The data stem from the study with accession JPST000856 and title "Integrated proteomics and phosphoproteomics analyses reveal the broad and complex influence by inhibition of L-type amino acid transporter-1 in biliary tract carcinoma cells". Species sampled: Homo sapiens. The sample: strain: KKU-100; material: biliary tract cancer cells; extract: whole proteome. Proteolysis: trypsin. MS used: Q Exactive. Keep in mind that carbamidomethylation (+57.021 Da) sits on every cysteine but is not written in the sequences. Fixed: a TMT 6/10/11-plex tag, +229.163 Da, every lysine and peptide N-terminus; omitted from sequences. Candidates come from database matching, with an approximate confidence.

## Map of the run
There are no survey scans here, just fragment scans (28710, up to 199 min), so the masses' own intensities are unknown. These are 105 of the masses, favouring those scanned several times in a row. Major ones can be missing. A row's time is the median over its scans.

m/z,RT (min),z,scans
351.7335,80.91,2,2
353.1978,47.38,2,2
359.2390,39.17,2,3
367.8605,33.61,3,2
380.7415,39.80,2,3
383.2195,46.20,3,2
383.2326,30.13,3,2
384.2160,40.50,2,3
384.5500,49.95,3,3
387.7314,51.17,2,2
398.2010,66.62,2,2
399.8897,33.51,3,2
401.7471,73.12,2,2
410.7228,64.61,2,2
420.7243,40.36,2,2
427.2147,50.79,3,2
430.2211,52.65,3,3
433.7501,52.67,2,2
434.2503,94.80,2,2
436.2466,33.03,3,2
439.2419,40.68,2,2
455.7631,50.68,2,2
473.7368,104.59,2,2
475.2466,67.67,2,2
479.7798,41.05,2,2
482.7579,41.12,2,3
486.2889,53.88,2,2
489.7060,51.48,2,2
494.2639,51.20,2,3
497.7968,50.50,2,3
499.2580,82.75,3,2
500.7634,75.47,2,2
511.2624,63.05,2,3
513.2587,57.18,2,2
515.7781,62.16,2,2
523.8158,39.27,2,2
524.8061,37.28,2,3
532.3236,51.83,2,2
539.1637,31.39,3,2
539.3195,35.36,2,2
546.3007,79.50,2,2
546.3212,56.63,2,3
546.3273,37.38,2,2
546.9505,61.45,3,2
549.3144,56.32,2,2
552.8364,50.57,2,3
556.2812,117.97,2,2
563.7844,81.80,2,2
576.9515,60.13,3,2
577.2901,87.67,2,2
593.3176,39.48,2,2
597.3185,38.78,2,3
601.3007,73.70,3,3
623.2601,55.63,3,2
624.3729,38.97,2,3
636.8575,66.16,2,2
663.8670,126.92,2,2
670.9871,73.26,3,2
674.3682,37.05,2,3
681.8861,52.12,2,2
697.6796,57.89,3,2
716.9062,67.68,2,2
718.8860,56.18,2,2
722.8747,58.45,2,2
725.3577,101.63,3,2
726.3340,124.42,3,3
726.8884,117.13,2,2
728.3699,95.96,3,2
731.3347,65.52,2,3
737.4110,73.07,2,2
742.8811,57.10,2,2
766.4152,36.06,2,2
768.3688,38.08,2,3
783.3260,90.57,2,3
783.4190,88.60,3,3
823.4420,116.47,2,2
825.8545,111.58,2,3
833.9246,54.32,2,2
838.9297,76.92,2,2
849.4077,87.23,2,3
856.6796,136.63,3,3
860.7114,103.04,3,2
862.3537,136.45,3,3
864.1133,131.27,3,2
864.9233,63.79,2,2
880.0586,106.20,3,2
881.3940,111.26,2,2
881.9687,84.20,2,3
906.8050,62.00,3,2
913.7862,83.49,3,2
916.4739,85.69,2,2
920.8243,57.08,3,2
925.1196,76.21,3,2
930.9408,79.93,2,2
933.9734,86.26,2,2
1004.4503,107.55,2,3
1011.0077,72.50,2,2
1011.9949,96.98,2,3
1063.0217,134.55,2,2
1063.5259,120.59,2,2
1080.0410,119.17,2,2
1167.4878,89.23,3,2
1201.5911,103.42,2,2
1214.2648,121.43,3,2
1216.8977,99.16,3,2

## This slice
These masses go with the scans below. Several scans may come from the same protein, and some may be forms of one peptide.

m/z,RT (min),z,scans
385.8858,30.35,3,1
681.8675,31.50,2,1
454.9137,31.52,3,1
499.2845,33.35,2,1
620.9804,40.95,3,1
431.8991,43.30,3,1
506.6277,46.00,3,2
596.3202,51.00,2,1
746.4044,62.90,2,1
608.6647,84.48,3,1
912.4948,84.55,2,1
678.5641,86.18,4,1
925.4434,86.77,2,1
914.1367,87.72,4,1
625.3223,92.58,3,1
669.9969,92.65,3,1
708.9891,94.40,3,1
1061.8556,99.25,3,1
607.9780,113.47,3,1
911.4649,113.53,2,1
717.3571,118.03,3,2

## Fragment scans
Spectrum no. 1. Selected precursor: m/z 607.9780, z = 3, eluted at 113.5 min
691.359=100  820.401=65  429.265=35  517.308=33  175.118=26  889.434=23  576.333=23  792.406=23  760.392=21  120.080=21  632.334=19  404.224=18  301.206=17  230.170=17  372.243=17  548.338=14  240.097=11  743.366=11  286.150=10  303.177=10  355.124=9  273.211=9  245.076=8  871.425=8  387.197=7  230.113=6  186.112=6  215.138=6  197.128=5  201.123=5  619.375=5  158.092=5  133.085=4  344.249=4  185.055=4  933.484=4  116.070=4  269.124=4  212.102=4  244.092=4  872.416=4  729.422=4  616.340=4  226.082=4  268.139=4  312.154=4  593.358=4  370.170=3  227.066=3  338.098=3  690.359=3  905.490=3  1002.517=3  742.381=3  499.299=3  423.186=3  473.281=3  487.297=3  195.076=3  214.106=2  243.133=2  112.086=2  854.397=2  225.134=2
Call: AAGFDEIEQDLTQR 99%
Source protein: Antiviral innate immune response receptor RIG-I (RIGI, O95786)
Fragment annotation:
m/z 112.086: Imm-R-NH3
m/z 120.080: Imm-F
m/z 158.092: y1-NH3
m/z 175.118: y1
m/z 197.128: internal LT-H2O
m/z 212.102: internal TQ-H2O
m/z 215.138: internal LT
m/z 227.066: internal DE-H2O
m/z 230.113: internal TQ
m/z 230.170: intact tag
m/z 243.133: internal EI
m/z 244.092: internal QD
m/z 245.076: internal DE
m/z 273.211: a1
m/z 286.150: y2-NH3
m/z 301.206: b1
m/z 303.177: y2
m/z 344.249: a2
m/z 372.243: b2
m/z 387.197: y3-NH3
m/z 404.224: y3
m/z 429.265: b3
m/z 499.299: y4-H2O
m/z 517.308: y4
m/z 548.338: a4
m/z 576.333: b4
m/z 632.334: y5
m/z 691.359: b5
m/z 742.381: y6-H2O
m/z 743.366: y6-NH3
m/z 760.392: y6
m/z 792.406: a6
m/z 820.401: b6
m/z 871.425: y7-H2O
m/z 872.416: y7-NH3
m/z 889.434: y7
m/z 905.490: a7
m/z 933.484: b7
m/z 1002.517: y8

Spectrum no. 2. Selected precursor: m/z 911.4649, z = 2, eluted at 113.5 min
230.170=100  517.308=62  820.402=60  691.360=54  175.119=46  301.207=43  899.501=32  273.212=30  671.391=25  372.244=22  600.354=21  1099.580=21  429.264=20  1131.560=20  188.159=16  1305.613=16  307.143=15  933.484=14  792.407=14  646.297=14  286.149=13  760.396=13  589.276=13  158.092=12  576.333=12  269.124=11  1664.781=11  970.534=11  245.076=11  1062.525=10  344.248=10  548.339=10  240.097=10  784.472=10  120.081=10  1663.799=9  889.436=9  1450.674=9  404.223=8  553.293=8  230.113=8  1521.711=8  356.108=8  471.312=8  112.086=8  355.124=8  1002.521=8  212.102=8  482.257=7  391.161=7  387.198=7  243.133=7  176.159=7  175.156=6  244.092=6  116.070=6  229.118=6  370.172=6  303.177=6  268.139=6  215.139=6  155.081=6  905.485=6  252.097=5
The same neutral mass as scan 1, at another charge and at about the same time. The peaks in common include that scan's b7, y1, y2, y3, y4, y6, y7 and y8.
Call: AAGFDEIEQDLTQR 99%
Source protein: Antiviral innate immune response receptor RIG-I (RIGI, O95786)
Fragment annotation:
m/z 112.086: Imm-R-NH3
m/z 120.081: Imm-F
m/z 158.092: y1-NH3
m/z 175.119: y1
m/z 212.102: internal TQ-H2O
m/z 215.139: internal LT
m/z 229.118: internal DL
m/z 230.113: internal TQ
m/z 230.170: intact tag
m/z 243.133: internal EI
m/z 244.092: internal QD
m/z 245.076: internal DE
m/z 273.212: a1
m/z 286.149: y2-NH3
m/z 301.207: b1
m/z 303.177: y2
m/z 344.248: a2
m/z 372.244: b2
m/z 387.198: y3-NH3
m/z 391.161: internal AGFD
m/z 404.223: y3
m/z 429.264: b3
m/z 517.308: y4
m/z 548.339: a4
m/z 576.333: b4
m/z 691.360: b5
m/z 760.396: y6
m/z 792.407: a6
m/z 820.402: b6
m/z 889.436: y7
m/z 905.485: a7
m/z 933.484: b7
m/z 1002.521: y8
m/z 1062.525: b8
m/z 1131.560: y9
m/z 1305.613: b10
m/z 1450.674: y12
m/z 1521.711: y13

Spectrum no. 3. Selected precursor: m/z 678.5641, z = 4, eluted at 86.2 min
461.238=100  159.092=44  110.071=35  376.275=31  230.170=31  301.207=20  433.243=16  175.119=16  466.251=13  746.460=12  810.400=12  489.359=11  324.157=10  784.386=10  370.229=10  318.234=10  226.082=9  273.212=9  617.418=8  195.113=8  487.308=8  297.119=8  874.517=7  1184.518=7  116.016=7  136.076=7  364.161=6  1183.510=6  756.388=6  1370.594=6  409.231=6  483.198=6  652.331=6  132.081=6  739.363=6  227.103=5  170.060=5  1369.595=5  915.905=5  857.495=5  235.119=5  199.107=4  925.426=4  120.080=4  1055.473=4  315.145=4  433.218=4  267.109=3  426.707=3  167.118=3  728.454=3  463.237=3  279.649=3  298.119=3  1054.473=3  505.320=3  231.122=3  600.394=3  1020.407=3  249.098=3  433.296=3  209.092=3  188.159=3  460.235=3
Call: ACPPEPPPEHWEEDASWGPHR via the M+1 peak 99%
Source protein: Beta-1,4-galactosyltransferase 7 (B4GALT7, Q9UBV7)
Fragment annotation:
m/z 110.071: Imm-H
m/z 159.092: Imm-W
m/z 167.118: internal PP-CO
m/z 175.119: y1
m/z 195.113: internal PP
m/z 199.107: internal PE-CO
m/z 209.092: internal PE-H2O
m/z 227.103: internal PE
m/z 230.170: intact tag
m/z 235.119: internal PH
m/z 249.098: internal EH-H2O
m/z 267.109: internal EH
m/z 273.212: a1
m/z 301.207: b1
m/z 324.157: internal PPE
m/z 364.161: internal PEH
m/z 409.231: y3
m/z 433.243: a2
m/z 461.238: b2
m/z 466.251: y4
m/z 652.331: y5
m/z 739.363: y6
m/z 756.388: a5
m/z 784.386: b5
m/z 810.400: y7
m/z 925.426: y8
m/z 1054.473: y9
m/z 1055.473: y9 isotope
m/z 1183.510: y10
m/z 1184.518: y10 isotope
m/z 1369.595: y11
m/z 1370.594: y11 isotope

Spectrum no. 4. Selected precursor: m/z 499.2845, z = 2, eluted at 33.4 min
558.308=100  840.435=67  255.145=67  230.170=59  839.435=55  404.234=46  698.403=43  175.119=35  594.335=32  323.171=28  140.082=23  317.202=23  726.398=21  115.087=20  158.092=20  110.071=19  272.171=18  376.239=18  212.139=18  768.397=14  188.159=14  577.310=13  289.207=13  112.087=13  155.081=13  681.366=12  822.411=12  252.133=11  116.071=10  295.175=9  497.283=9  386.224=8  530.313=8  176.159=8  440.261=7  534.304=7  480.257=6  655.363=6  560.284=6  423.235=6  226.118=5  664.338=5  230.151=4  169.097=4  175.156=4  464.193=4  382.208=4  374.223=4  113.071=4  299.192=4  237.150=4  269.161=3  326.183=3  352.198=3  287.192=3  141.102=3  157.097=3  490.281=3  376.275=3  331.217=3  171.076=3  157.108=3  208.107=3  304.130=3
Call: SSPGPAPR 99%
Source protein: Transmembrane protein 245 (TMEM245, Q9H330)
Fragment annotation:
m/z 112.087: Imm-R-NH3
m/z 141.102: internal PA-CO
m/z 155.081: internal PG
m/z 157.108: y1-H2O
m/z 158.092: y1-NH3
m/z 169.097: internal PA
m/z 175.119: y1
m/z 226.118: internal GPA
m/z 230.170: intact tag
m/z 252.133: internal PGP
m/z 255.145: y2-NH3
m/z 272.171: y2
m/z 289.207: a1
m/z 317.202: b1
m/z 323.171: internal PGPA
m/z 326.183: y3-NH3
m/z 376.239: a2
m/z 386.224: b2-H2O
m/z 404.234: b2
m/z 423.235: y4-NH3
m/z 440.261: y4
m/z 480.257: y5-NH3
m/z 490.281: p-H2O++
m/z 497.283: y5
m/z 530.313: a4
m/z 558.308: b4
m/z 577.310: y6-NH3
m/z 594.335: y6
m/z 655.363: b5
m/z 664.338: y7-NH3
m/z 681.366: y7
m/z 698.403: a6
m/z 726.398: b6

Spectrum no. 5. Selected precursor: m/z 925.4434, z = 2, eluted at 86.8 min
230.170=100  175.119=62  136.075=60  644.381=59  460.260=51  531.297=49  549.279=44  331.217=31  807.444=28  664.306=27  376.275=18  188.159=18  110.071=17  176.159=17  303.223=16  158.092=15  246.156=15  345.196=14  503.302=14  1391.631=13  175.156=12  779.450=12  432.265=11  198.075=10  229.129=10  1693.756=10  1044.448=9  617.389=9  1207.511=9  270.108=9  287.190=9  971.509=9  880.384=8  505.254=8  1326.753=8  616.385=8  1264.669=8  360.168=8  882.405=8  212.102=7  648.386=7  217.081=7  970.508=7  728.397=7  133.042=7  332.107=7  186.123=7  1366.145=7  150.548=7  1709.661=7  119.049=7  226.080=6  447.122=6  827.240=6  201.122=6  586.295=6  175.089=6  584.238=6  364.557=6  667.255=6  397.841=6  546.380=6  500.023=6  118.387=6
Call: TEALYYTDDTAMAR 99%
Source protein: ADP-ribosylhydrolase ARH3 (ADPRS, Q9NX46)
Fragment annotation:
m/z 136.075: Imm-Y
m/z 158.092: y1-NH3
m/z 175.119: y1
m/z 217.081: internal TD
m/z 229.129: y2-NH3
m/z 230.170: intact tag
m/z 246.156: y2
m/z 303.223: a1
m/z 331.217: b1
m/z 332.107: internal TDD
m/z 360.168: y3-NH3
m/z 432.265: a2
m/z 460.260: b2
m/z 503.302: a3
m/z 531.297: b3
m/z 549.279: y5
m/z 616.385: a4
m/z 644.381: b4
m/z 664.306: y6
m/z 779.450: a5
m/z 807.444: b5
m/z 880.384: y8
m/z 970.508: b6
m/z 971.509: b6 isotope

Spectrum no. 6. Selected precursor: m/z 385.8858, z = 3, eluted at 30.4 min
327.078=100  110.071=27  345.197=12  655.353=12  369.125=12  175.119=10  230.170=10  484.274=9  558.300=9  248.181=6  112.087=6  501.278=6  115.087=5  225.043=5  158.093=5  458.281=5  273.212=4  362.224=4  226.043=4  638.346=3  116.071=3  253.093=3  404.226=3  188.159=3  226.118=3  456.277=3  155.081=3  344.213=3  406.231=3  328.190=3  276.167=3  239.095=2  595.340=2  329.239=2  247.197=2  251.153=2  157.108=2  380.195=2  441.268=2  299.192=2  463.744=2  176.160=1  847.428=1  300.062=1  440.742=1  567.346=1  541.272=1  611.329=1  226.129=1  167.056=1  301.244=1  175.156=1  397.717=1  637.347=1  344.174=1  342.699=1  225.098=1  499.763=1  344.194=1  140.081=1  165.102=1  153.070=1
Call: N[+0.9840]RPGPQTR 99%
Source protein: Protein arginine N-methyltransferase 5 (PRMT5, O14744)
Fragment annotation:
m/z 112.087: Imm-R-NH3
m/z 157.108: y1-H2O
m/z 158.093: y1-NH3
m/z 175.119: y1
m/z 230.170: intact tag
m/z 251.153: b2++
m/z 276.167: y2
m/z 328.190: b4++
m/z 345.197: b1
m/z 380.195: internal PGPQ
m/z 397.717: y7-NH3++
m/z 404.226: y3
m/z 406.231: y7++
m/z 440.742: b6++
m/z 484.274: b2-NH3
m/z 501.278: y4
m/z 541.272: y5-NH3
m/z 558.300: y5
m/z 637.347: y6-H2O
m/z 638.346: b4-NH3
m/z 655.353: y6

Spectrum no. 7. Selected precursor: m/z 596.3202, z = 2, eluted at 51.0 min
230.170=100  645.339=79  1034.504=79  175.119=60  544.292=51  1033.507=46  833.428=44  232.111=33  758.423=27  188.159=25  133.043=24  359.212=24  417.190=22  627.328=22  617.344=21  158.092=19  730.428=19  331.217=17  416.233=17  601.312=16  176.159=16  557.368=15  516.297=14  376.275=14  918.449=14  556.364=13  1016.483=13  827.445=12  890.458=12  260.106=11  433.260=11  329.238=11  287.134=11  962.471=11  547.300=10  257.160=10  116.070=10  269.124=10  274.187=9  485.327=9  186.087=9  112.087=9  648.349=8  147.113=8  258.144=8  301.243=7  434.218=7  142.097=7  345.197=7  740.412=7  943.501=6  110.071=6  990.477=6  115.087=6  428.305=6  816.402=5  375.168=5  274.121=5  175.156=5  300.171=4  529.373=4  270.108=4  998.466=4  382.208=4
Call: EGQTICVR 99%
Source protein: Protein arginine N-methyltransferase 5 (PRMT5, O14744)
Fragment annotation:
m/z 112.087: Imm-R-NH3
m/z 133.043: Imm-C(cam)
m/z 158.092: y1-NH3
m/z 175.119: y1
m/z 186.087: internal GQ
m/z 230.170: intact tag
m/z 232.111: internal CV-CO
m/z 257.160: y2-NH3
m/z 260.106: internal CV
m/z 269.124: internal GQT-H2O
m/z 274.121: internal IC
m/z 274.187: y2
m/z 287.134: internal GQT
m/z 331.217: a1
m/z 359.212: b1
m/z 375.168: internal TIC
m/z 416.233: b2
m/z 417.190: y3-NH3
m/z 434.218: y3
m/z 516.297: a3
m/z 544.292: b3
m/z 547.300: y4
m/z 617.344: a4
m/z 627.328: b4-H2O
m/z 645.339: b4
m/z 648.349: y5
m/z 730.428: a5
m/z 740.412: b5-H2O
m/z 758.423: b5
m/z 816.402: y7-NH3
m/z 833.428: y7
m/z 890.458: a6
m/z 918.449: b6

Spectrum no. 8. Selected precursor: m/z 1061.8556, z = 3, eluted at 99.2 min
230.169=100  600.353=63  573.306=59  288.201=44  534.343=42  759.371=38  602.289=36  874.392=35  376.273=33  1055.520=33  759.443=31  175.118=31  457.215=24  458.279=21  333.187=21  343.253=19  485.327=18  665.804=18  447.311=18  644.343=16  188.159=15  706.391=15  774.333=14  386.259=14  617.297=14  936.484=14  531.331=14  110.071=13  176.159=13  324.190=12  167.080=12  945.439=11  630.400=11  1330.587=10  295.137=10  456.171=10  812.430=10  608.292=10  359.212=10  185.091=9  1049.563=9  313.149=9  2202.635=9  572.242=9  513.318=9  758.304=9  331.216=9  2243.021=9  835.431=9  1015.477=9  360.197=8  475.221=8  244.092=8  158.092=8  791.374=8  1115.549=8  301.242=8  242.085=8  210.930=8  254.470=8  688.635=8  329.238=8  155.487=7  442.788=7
Call: LDDAN[+0.9840]DAGGRN[+0.9840]STECTLILTEGDSAK 60%; else LDDAN[+0.9840]DAGGRNSTECTLILTEGDSAK via the M+1 peak 30%
Source protein: DNA topoisomerase 2-alpha (TOP2A, P11388)
Fragment annotation, assuming the first:
m/z 230.169: intact tag
m/z 244.092: internal DAG
m/z 343.253: b1
m/z 376.273: y1
m/z 447.311: y2
m/z 458.279: b2
m/z 534.343: y3
m/z 573.306: b3
m/z 608.292: b10++
m/z 644.343: b4
m/z 665.804: b11++
m/z 706.391: y5
m/z 759.371: b5
m/z 835.431: y6
m/z 874.392: b6
m/z 936.484: y7
m/z 945.439: b7
m/z 1049.563: y8

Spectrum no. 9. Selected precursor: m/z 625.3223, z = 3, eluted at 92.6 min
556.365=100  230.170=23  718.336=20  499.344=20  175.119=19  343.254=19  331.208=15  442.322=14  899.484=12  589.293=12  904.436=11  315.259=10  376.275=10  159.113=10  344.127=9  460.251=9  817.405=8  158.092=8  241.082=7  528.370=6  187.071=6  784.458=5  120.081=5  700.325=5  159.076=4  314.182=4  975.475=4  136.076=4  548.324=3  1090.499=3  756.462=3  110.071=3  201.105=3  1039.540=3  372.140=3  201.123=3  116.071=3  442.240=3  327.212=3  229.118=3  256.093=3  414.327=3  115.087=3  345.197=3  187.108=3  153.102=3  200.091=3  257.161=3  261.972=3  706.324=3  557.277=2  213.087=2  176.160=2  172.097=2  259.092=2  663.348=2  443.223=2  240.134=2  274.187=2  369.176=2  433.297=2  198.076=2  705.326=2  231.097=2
Call: LVGGPMDASVEEEGVR 99%
Source protein: Cystatin-C (CST3, P01034)
Fragment annotation:
m/z 158.092: y1-NH3
m/z 159.076: internal AS
m/z 159.113: internal SV-CO
m/z 175.119: y1
m/z 187.071: internal DA
m/z 187.108: internal SV
m/z 201.123: internal VE-CO
m/z 229.118: internal VE
m/z 230.170: intact tag
m/z 231.097: internal EE-CO
m/z 241.082: internal EE-H2O
m/z 257.161: y2-NH3
m/z 259.092: internal EE
m/z 274.187: y2
m/z 314.182: y3-NH3
m/z 315.259: a1
m/z 331.208: y3
m/z 343.254: b1
m/z 344.127: internal PMD
m/z 414.327: a2
m/z 442.240: y4-H2O
m/z 442.322: b2
m/z 443.223: y4-NH3
m/z 460.251: y4
m/z 499.344: b3
m/z 528.370: a4
m/z 556.365: b4
m/z 589.293: y5
m/z 700.325: y6-H2O
m/z 718.336: y6
m/z 756.462: a6
m/z 784.458: b6
m/z 817.405: y7
m/z 899.484: b7
m/z 904.436: y8
m/z 975.475: y9
m/z 1039.540: b9-H2O
m/z 1090.499: y10

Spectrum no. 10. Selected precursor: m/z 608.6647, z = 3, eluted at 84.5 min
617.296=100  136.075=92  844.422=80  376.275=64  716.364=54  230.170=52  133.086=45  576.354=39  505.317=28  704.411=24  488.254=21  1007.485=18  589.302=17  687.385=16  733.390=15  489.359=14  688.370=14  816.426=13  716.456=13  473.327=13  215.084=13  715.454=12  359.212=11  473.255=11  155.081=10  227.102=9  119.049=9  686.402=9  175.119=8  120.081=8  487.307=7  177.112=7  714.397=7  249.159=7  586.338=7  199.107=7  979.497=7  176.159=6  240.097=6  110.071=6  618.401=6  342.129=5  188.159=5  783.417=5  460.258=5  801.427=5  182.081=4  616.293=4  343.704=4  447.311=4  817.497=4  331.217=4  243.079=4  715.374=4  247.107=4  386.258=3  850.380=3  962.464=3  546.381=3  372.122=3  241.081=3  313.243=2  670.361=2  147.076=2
Call: EEEVQYIQAEK 99%
Source protein: Antiviral innate immune response receptor RIG-I (RIGI, O95786)
Fragment annotation:
m/z 136.075: Imm-Y
m/z 230.170: intact tag
m/z 331.217: a1
m/z 343.704: y4-H2O++
m/z 359.212: b1
m/z 376.275: y1
m/z 460.258: a2
m/z 487.307: y2-H2O
m/z 488.254: b2
m/z 505.317: y2
m/z 576.354: y3
m/z 589.302: a3
m/z 617.296: b3
m/z 686.402: y4-H2O
m/z 687.385: y4-NH3
m/z 688.370: a4
m/z 704.411: y4
m/z 716.364: b4
m/z 733.390: y10++
m/z 816.426: a5
m/z 817.497: y5
m/z 844.422: b5
m/z 979.497: a6
m/z 1007.485: b6

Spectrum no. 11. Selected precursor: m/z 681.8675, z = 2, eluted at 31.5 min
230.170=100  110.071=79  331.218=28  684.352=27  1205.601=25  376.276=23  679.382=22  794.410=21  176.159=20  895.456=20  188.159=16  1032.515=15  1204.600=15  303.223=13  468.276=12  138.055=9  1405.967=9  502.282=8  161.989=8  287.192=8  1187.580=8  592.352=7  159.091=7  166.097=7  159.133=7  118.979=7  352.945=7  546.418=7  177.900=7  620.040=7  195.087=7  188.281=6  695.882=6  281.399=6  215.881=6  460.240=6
Call: THTDSSEK 99%
Source protein: Golgi resident protein GCP60 (ACBD3, Q9H3P7)
Fragment annotation:
m/z 110.071: Imm-H
m/z 230.170: intact tag
m/z 303.223: a1
m/z 331.218: b1
m/z 376.276: y1
m/z 468.276: b2
m/z 592.352: y3
m/z 679.382: y4
m/z 684.352: b4
m/z 794.410: y5
m/z 895.456: y6
m/z 1032.515: y7

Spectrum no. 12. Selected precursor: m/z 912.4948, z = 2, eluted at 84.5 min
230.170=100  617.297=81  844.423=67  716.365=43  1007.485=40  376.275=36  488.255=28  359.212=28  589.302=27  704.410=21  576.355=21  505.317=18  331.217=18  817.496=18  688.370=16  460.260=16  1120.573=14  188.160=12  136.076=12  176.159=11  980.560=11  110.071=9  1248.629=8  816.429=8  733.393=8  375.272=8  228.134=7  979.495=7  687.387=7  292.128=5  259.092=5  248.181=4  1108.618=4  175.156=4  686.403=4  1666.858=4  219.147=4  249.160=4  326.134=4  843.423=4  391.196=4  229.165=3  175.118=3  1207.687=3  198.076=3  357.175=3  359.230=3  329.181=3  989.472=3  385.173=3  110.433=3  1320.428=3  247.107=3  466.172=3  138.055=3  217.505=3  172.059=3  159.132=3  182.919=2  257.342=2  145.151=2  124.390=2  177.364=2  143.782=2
The same neutral mass as scan 10, in a different charge state and at about the same time. Shared peaks include that scan's b5, b6, y1, y2, y3, y4, y5 and y10++.
Call: EEEVQYIQAEK 99%
Source protein: Antiviral innate immune response receptor RIG-I (RIGI, O95786)
Fragment annotation:
m/z 136.076: Imm-Y
m/z 228.134: internal VQ
m/z 230.170: intact tag
m/z 259.092: internal EE
m/z 292.128: internal QY
m/z 331.217: a1
m/z 357.175: internal EVQ
m/z 359.212: b1
m/z 376.275: y1
m/z 391.196: internal VQY
m/z 460.260: a2
m/z 488.255: b2
m/z 505.317: y2
m/z 576.355: y3
m/z 589.302: a3
m/z 617.297: b3
m/z 686.403: y4-H2O
m/z 687.387: y4-NH3
m/z 688.370: a4
m/z 704.410: y4
m/z 716.365: b4
m/z 733.393: y10++
m/z 816.429: a5
m/z 817.496: y5
m/z 844.423: b5
m/z 979.495: a6
m/z 980.560: y6
m/z 989.472: b6-H2O
m/z 1007.485: b6
m/z 1108.618: y7
m/z 1120.573: b7
m/z 1207.687: y8
m/z 1248.629: b8

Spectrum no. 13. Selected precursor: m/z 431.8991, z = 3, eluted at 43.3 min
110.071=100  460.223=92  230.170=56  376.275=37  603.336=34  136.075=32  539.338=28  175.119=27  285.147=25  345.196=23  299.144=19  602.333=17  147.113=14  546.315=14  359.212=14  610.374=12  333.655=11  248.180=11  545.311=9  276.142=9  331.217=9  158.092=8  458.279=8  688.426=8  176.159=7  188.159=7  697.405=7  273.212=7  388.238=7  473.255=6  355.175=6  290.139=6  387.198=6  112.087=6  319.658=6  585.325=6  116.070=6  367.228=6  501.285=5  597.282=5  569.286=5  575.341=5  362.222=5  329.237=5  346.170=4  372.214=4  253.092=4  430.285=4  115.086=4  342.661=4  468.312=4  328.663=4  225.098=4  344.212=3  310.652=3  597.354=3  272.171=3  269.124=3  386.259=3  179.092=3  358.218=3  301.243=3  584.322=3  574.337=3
Call: N[+0.9840]DHSAYK 99%
Source protein: Cytoplasmic FMR1-interacting protein 1 (CYFIP1, Q7L576) (or a close relative)
Fragment annotation:
m/z 110.071: Imm-H
m/z 136.075: Imm-Y
m/z 225.098: internal HS
m/z 230.170: intact tag
m/z 253.092: internal DH
m/z 290.139: b3-H2O++
m/z 299.144: b3++
m/z 333.655: b4-H2O++
m/z 342.661: b4++
m/z 345.196: b1
m/z 376.275: y1
m/z 460.223: b2
m/z 539.338: y2
m/z 569.286: a3
m/z 597.282: b3
m/z 610.374: y3
m/z 697.405: y4

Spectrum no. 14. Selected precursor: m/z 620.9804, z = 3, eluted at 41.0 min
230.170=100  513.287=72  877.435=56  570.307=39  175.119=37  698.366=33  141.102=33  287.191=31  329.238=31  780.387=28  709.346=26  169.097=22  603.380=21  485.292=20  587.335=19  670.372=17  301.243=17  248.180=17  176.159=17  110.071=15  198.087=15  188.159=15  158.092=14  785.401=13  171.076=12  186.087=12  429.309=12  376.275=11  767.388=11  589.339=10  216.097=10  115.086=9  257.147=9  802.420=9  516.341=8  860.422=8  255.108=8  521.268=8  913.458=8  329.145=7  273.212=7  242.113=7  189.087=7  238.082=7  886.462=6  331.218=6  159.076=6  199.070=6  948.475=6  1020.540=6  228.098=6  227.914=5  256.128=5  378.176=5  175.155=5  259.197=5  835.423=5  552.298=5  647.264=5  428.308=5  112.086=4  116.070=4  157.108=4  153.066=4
Call: GPEGQSQAPASTSASTR 99%
Source protein: A-kinase anchor protein 13 (AKAP13, Q12802)
Fragment annotation:
m/z 112.086: Imm-R-NH3
m/z 141.102: internal AP-CO
m/z 157.108: y1-H2O
m/z 158.092: y1-NH3
m/z 159.076: internal AS
m/z 169.097: internal AP
m/z 171.076: internal ST-H2O
m/z 175.119: y1
m/z 186.087: internal GQ
m/z 189.087: internal ST
m/z 198.087: internal QS-H2O
m/z 216.097: internal QS
m/z 230.170: intact tag
m/z 256.128: internal PAS
m/z 259.197: a1
m/z 287.191: b1
m/z 485.292: a3
m/z 513.287: b3
m/z 521.268: y5
m/z 552.298: b4-H2O
m/z 570.307: b4
m/z 670.372: a5
m/z 698.366: b5
m/z 709.346: y7
m/z 767.388: b6-H2O
m/z 780.387: y8
m/z 785.401: b6
m/z 877.435: y9
m/z 913.458: b7
m/z 948.475: y10

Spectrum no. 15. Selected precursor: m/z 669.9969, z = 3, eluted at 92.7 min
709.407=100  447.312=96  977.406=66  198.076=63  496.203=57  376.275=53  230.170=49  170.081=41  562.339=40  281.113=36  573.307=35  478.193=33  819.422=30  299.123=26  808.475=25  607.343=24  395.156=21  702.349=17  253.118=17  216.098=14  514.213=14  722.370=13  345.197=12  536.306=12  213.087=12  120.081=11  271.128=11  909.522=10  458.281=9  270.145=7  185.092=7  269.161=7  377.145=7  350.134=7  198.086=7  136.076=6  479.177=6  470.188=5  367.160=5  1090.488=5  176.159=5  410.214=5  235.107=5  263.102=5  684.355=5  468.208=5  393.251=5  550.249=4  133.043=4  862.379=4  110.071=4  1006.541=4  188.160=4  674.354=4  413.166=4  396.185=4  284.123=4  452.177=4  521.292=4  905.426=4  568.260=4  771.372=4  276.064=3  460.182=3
Call: DIDECDIVPDACK 99%
Source protein: EGF-containing fibulin-like extracellular matrix protein 1 (EFEMP1, Q12805)
Fragment annotation:
m/z 133.043: Imm-C(cam)
m/z 230.170: intact tag
m/z 284.123: internal PDA
m/z 345.197: b1
m/z 376.275: y1
m/z 410.214: y5++
m/z 458.281: b2
m/z 536.306: y2
m/z 573.307: b3
m/z 607.343: y3
m/z 674.354: a4
m/z 702.349: b4
m/z 722.370: y4
m/z 819.422: y5
m/z 862.379: b5
m/z 977.406: b6
m/z 1090.488: b7

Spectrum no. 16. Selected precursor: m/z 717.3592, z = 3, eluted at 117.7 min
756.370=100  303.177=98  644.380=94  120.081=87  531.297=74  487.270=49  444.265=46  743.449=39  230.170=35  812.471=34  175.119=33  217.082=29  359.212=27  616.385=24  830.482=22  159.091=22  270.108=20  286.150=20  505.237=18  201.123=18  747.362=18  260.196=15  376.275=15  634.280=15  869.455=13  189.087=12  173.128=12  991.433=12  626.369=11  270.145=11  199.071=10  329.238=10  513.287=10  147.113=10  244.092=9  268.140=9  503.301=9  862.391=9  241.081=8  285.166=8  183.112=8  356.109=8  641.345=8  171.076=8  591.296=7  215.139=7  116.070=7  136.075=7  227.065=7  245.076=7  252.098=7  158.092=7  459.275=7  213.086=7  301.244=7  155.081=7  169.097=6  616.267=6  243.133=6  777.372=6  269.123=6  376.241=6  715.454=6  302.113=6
Call: VDSLVSLSEEDLESDQR 99%
Source protein: A-kinase anchor protein 13 (AKAP13, Q12802)
Fragment annotation:
m/z 158.092: y1-NH3
m/z 173.128: internal SL-CO
m/z 175.119: y1
m/z 183.112: internal SL-H2O
m/z 189.087: internal SE-CO
m/z 199.071: internal SE-H2O
m/z 201.123: internal SL
m/z 215.139: internal LE-CO
m/z 217.082: internal SE
m/z 227.065: internal ED-H2O
m/z 230.170: intact tag
m/z 243.133: internal LE
m/z 244.092: internal DQ
m/z 245.076: internal ED
m/z 285.166: y2-H2O
m/z 286.150: y2-NH3
m/z 301.244: a1
m/z 303.177: y2
m/z 329.238: b1
m/z 444.265: b2
m/z 503.301: a3
m/z 505.237: y4
m/z 513.287: b3-H2O
m/z 531.297: b3
m/z 616.267: y5-H2O
m/z 616.385: a4
m/z 626.369: b4-H2O
m/z 634.280: y5
m/z 644.380: b4
m/z 715.454: a5
m/z 743.449: b5
m/z 747.362: y6
m/z 812.471: b6-H2O
m/z 830.482: b6
m/z 862.391: y7
m/z 991.433: y8

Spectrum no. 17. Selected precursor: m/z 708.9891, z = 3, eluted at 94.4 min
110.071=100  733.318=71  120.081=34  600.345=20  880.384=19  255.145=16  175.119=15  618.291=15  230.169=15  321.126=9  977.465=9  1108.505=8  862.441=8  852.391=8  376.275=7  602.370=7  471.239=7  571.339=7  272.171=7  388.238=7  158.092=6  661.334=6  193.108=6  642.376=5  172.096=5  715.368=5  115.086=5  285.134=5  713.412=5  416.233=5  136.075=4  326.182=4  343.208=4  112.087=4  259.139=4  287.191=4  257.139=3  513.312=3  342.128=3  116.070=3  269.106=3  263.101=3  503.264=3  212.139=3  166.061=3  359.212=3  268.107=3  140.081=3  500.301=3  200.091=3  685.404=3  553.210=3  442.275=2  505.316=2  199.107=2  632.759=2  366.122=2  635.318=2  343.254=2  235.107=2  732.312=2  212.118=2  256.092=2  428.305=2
Call: GESDDFHMDFDSAVAPR 99%
Source protein: DNA topoisomerase 2-alpha (TOP2A, P11388)
Fragment annotation:
m/z 110.071: Imm-H
m/z 112.087: Imm-R-NH3
m/z 120.081: Imm-F
m/z 158.092: y1-NH3
m/z 175.119: y1
m/z 230.169: intact tag
m/z 235.107: internal DF-CO
m/z 255.145: y2-NH3
m/z 257.139: internal FH-CO
m/z 263.101: internal DF
m/z 269.106: internal HM
m/z 272.171: y2
m/z 285.134: internal FH
m/z 287.191: b1
m/z 326.182: y3-NH3
m/z 343.208: y3
m/z 388.238: a2
m/z 416.233: b2
m/z 442.275: y4
m/z 503.264: b3
m/z 513.312: y5
m/z 600.345: y6
m/z 618.291: b4
m/z 715.368: y7
m/z 733.318: b5
m/z 852.391: a6
m/z 862.441: y8
m/z 880.384: b6
m/z 977.465: y9
m/z 1108.505: y10

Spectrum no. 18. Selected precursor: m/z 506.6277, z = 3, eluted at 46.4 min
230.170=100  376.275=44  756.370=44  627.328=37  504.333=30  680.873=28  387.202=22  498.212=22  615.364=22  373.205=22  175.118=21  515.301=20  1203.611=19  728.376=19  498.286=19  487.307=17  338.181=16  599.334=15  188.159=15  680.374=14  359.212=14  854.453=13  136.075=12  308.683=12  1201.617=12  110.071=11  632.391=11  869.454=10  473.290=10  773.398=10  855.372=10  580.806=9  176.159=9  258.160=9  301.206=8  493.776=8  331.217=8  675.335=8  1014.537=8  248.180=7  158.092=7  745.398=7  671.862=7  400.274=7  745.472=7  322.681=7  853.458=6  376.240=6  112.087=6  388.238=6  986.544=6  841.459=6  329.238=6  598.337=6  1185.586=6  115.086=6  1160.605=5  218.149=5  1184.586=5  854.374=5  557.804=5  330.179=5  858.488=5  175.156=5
Call: EREELQQK 99%
Source protein: A-kinase anchor protein 13 (AKAP13, Q12802)
Fragment annotation:
m/z 112.087: Imm-R-NH3
m/z 230.170: intact tag
m/z 258.160: b2++
m/z 322.681: b3++
m/z 331.217: a1
m/z 359.212: b1
m/z 376.275: y1
m/z 387.202: b4++
m/z 487.307: y2-NH3
m/z 498.286: b2-NH3
m/z 504.333: y2
m/z 615.364: y3-NH3
m/z 627.328: b3-NH3
m/z 632.391: y3
m/z 745.398: a4
m/z 745.472: y4
m/z 756.370: b4-NH3
m/z 773.398: b4
m/z 869.454: b5-NH3
m/z 986.544: a6
m/z 1014.537: b6

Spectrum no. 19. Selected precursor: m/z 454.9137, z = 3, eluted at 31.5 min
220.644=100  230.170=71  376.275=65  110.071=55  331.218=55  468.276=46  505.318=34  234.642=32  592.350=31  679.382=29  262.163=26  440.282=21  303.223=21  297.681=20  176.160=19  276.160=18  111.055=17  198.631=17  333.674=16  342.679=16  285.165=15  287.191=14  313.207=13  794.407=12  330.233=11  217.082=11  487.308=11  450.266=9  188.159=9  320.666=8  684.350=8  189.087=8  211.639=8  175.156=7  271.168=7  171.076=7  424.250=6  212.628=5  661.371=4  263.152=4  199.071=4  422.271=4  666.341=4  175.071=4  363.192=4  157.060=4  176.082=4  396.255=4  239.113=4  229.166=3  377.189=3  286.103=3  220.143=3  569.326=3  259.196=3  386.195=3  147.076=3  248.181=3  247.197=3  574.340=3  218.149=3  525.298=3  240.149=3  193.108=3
Same neutral mass as scan 11, in a different charge state and at about the same time. Recurring here: that scan's b1, b2, b4, y1, y3, y4 and y5.
Call: THTDSSEK 99%
Source protein: Golgi resident protein GCP60 (ACBD3, Q9H3P7)
Fragment annotation:
m/z 110.071: Imm-H
m/z 147.076: internal SS-CO
m/z 157.060: internal SS-H2O
m/z 175.071: internal SS
m/z 189.087: internal TD-CO
m/z 199.071: internal TD-H2O
m/z 217.082: internal TD
m/z 230.170: intact tag
m/z 234.642: b2++
m/z 239.113: internal HT
m/z 276.160: b3-H2O++
m/z 285.165: b3++
m/z 303.223: a1
m/z 331.218: b1
m/z 333.674: b4-H2O++
m/z 342.679: b4++
m/z 376.275: y1
m/z 377.189: b5-H2O++
m/z 386.195: b5++
m/z 440.282: a2
m/z 450.266: b2-H2O
m/z 468.276: b2
m/z 487.308: y2-H2O
m/z 505.318: y2
m/z 569.326: b3
m/z 574.340: y3-H2O
m/z 592.350: y3
m/z 661.371: y4-H2O
m/z 666.341: b4-H2O
m/z 679.382: y4
m/z 684.350: b4
m/z 794.407: y5

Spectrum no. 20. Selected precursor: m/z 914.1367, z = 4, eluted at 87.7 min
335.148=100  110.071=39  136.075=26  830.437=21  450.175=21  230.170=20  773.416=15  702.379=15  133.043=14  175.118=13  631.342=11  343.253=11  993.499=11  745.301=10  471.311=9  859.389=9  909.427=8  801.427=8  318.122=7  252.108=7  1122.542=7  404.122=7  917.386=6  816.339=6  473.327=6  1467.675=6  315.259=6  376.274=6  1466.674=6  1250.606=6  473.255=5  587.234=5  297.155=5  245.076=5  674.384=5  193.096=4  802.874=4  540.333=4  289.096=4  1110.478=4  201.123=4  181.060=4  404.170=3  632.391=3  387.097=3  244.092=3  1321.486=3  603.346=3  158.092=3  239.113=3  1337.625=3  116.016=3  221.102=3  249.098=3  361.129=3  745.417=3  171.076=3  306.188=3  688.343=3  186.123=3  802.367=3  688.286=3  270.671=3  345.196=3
Call: IQCAAGYEQSEHNVCQDIDECTAGTHN[+0.9840]CR 99%
Source protein: EGF-containing fibulin-like extracellular matrix protein 1 (EFEMP1, Q12805)
Fragment annotation:
m/z 110.071: Imm-H
m/z 133.043: Imm-C(cam)
m/z 136.075: Imm-Y
m/z 158.092: y1-NH3
m/z 175.118: y1
m/z 221.102: internal TH-H2O
m/z 230.170: intact tag
m/z 239.113: internal TH
m/z 244.092: internal QD
m/z 245.076: internal DE
m/z 252.108: internal HN
m/z 289.096: internal QC
m/z 315.259: a1
m/z 318.122: y2-NH3
m/z 335.148: y2
m/z 343.253: b1
m/z 404.122: internal CQD
m/z 450.175: y3
m/z 471.311: b2
m/z 587.234: y4
m/z 603.346: a3
m/z 631.342: b3
m/z 674.384: a4
m/z 688.286: y5
m/z 702.379: b4
m/z 745.301: y6
m/z 745.417: a5
m/z 773.416: b5
m/z 802.367: b12++
m/z 802.874: b12++ isotope
m/z 816.339: y7
m/z 830.437: b6
m/z 859.389: b13++
m/z 917.386: y8
m/z 993.499: b7
m/z 1110.478: b17++
m/z 1122.542: b8
m/z 1250.606: b9
m/z 1321.486: y11
m/z 1337.625: b10
m/z 1466.674: b11
m/z 1467.675: b11 isotope

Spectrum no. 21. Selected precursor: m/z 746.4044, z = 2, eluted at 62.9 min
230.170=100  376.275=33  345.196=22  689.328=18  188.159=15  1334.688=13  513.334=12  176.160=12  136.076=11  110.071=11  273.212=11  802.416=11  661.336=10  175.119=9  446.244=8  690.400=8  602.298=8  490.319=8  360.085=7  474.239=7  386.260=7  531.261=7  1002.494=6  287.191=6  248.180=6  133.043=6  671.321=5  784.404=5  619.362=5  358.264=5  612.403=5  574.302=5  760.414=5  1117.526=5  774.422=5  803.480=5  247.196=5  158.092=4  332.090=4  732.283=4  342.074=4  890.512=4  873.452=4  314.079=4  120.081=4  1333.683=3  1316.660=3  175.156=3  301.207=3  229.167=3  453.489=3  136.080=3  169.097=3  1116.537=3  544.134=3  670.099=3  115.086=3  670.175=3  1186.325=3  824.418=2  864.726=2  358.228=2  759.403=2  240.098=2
Call: DEGASLAENK 99%
Source protein: Tetratricopeptide repeat protein 33 (TTC33, Q6PID6)
Fragment annotation:
m/z 230.170: intact tag
m/z 345.196: b1
m/z 358.264: y1-H2O
m/z 376.275: y1
m/z 446.244: a2
m/z 474.239: b2
m/z 490.319: y2
m/z 531.261: b3
m/z 574.302: a4
m/z 602.298: b4
m/z 619.362: y3
m/z 661.336: a5
m/z 671.321: b5-H2O
m/z 689.328: b5
m/z 690.400: y4
m/z 774.422: a6
m/z 784.404: b6-H2O
m/z 802.416: b6
m/z 803.480: y5
m/z 873.452: b7
m/z 890.512: y6
m/z 1002.494: b8
m/z 1116.537: b9

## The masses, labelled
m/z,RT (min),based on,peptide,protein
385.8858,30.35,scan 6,N[+0.9840]RPGPQTR,PRMT5
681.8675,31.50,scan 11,THTDSSEK,ACBD3
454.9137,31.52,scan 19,THTDSSEK,ACBD3
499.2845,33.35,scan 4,SSPGPAPR,TMEM245
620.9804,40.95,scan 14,GPEGQSQAPASTSASTR,AKAP13
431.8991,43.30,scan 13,N[+0.9840]DHSAYK,CYFIP1 (or a close relative)
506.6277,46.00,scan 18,EREELQQK,AKAP13
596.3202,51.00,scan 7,EGQTICVR,PRMT5
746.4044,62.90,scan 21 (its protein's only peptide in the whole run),DEGASLAENK,TTC33 (rests on one peptide)
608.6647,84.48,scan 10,EEEVQYIQAEK,RIGI
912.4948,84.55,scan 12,EEEVQYIQAEK,RIGI
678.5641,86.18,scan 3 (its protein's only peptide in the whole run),ACPPEPPPEHWEEDASWGPHR via the M+1 peak,B4GALT7 (rests on one peptide)
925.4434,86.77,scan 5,TEALYYTDDTAMAR,ADPRS
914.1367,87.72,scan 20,IQCAAGYEQSEHNVCQDIDECTAGTHN[+0.9840]CR,EFEMP1
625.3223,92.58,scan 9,LVGGPMDASVEEEGVR,CST3
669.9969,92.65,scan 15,DIDECDIVPDACK,EFEMP1
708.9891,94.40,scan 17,GESDDFHMDFDSAVAPR,TOP2A
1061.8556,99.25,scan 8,LDDAN[+0.9840]DAGGRN[+0.9840]STECTLILTEGDSAK (uncertain),TOP2A
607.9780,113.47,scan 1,AAGFDEIEQDLTQR,RIGI
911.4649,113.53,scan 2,AAGFDEIEQDLTQR,RIGI
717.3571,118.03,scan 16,VDSLVSLSEEDLESDQR,AKAP13

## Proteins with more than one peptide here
- Scans 1, 2, 10 and 12: 2 peptides of Antiviral innate immune response receptor RIG-I (RIGI, O95786). These scans cover residues 35-45 and 576-589 of its 925 residues.
- Scans 6 and 7: 2 peptides of Protein arginine N-methyltransferase 5 (PRMT5, O14744). These scans cover residues 61-68 and 594-601 of its 637 residues.
- Scans 8 and 17: 2 peptides of DNA topoisomerase 2-alpha (TOP2A, P11388). These scans cover residues 441-466 and 1493-1509 of its 1531 residues.
- Scans 14, 16 and 18: 3 peptides of A-kinase anchor protein 13 (AKAP13, Q12802). These scans cover residues 1640-1656, 2636-2643 and 2756-2772 of its 2813 residues.
- Scans 15 and 20: 2 peptides of EGF-containing fibulin-like extracellular matrix protein 1 (EFEMP1, Q12805). These scans cover residues 44-56 and 157-185 of its 493 residues.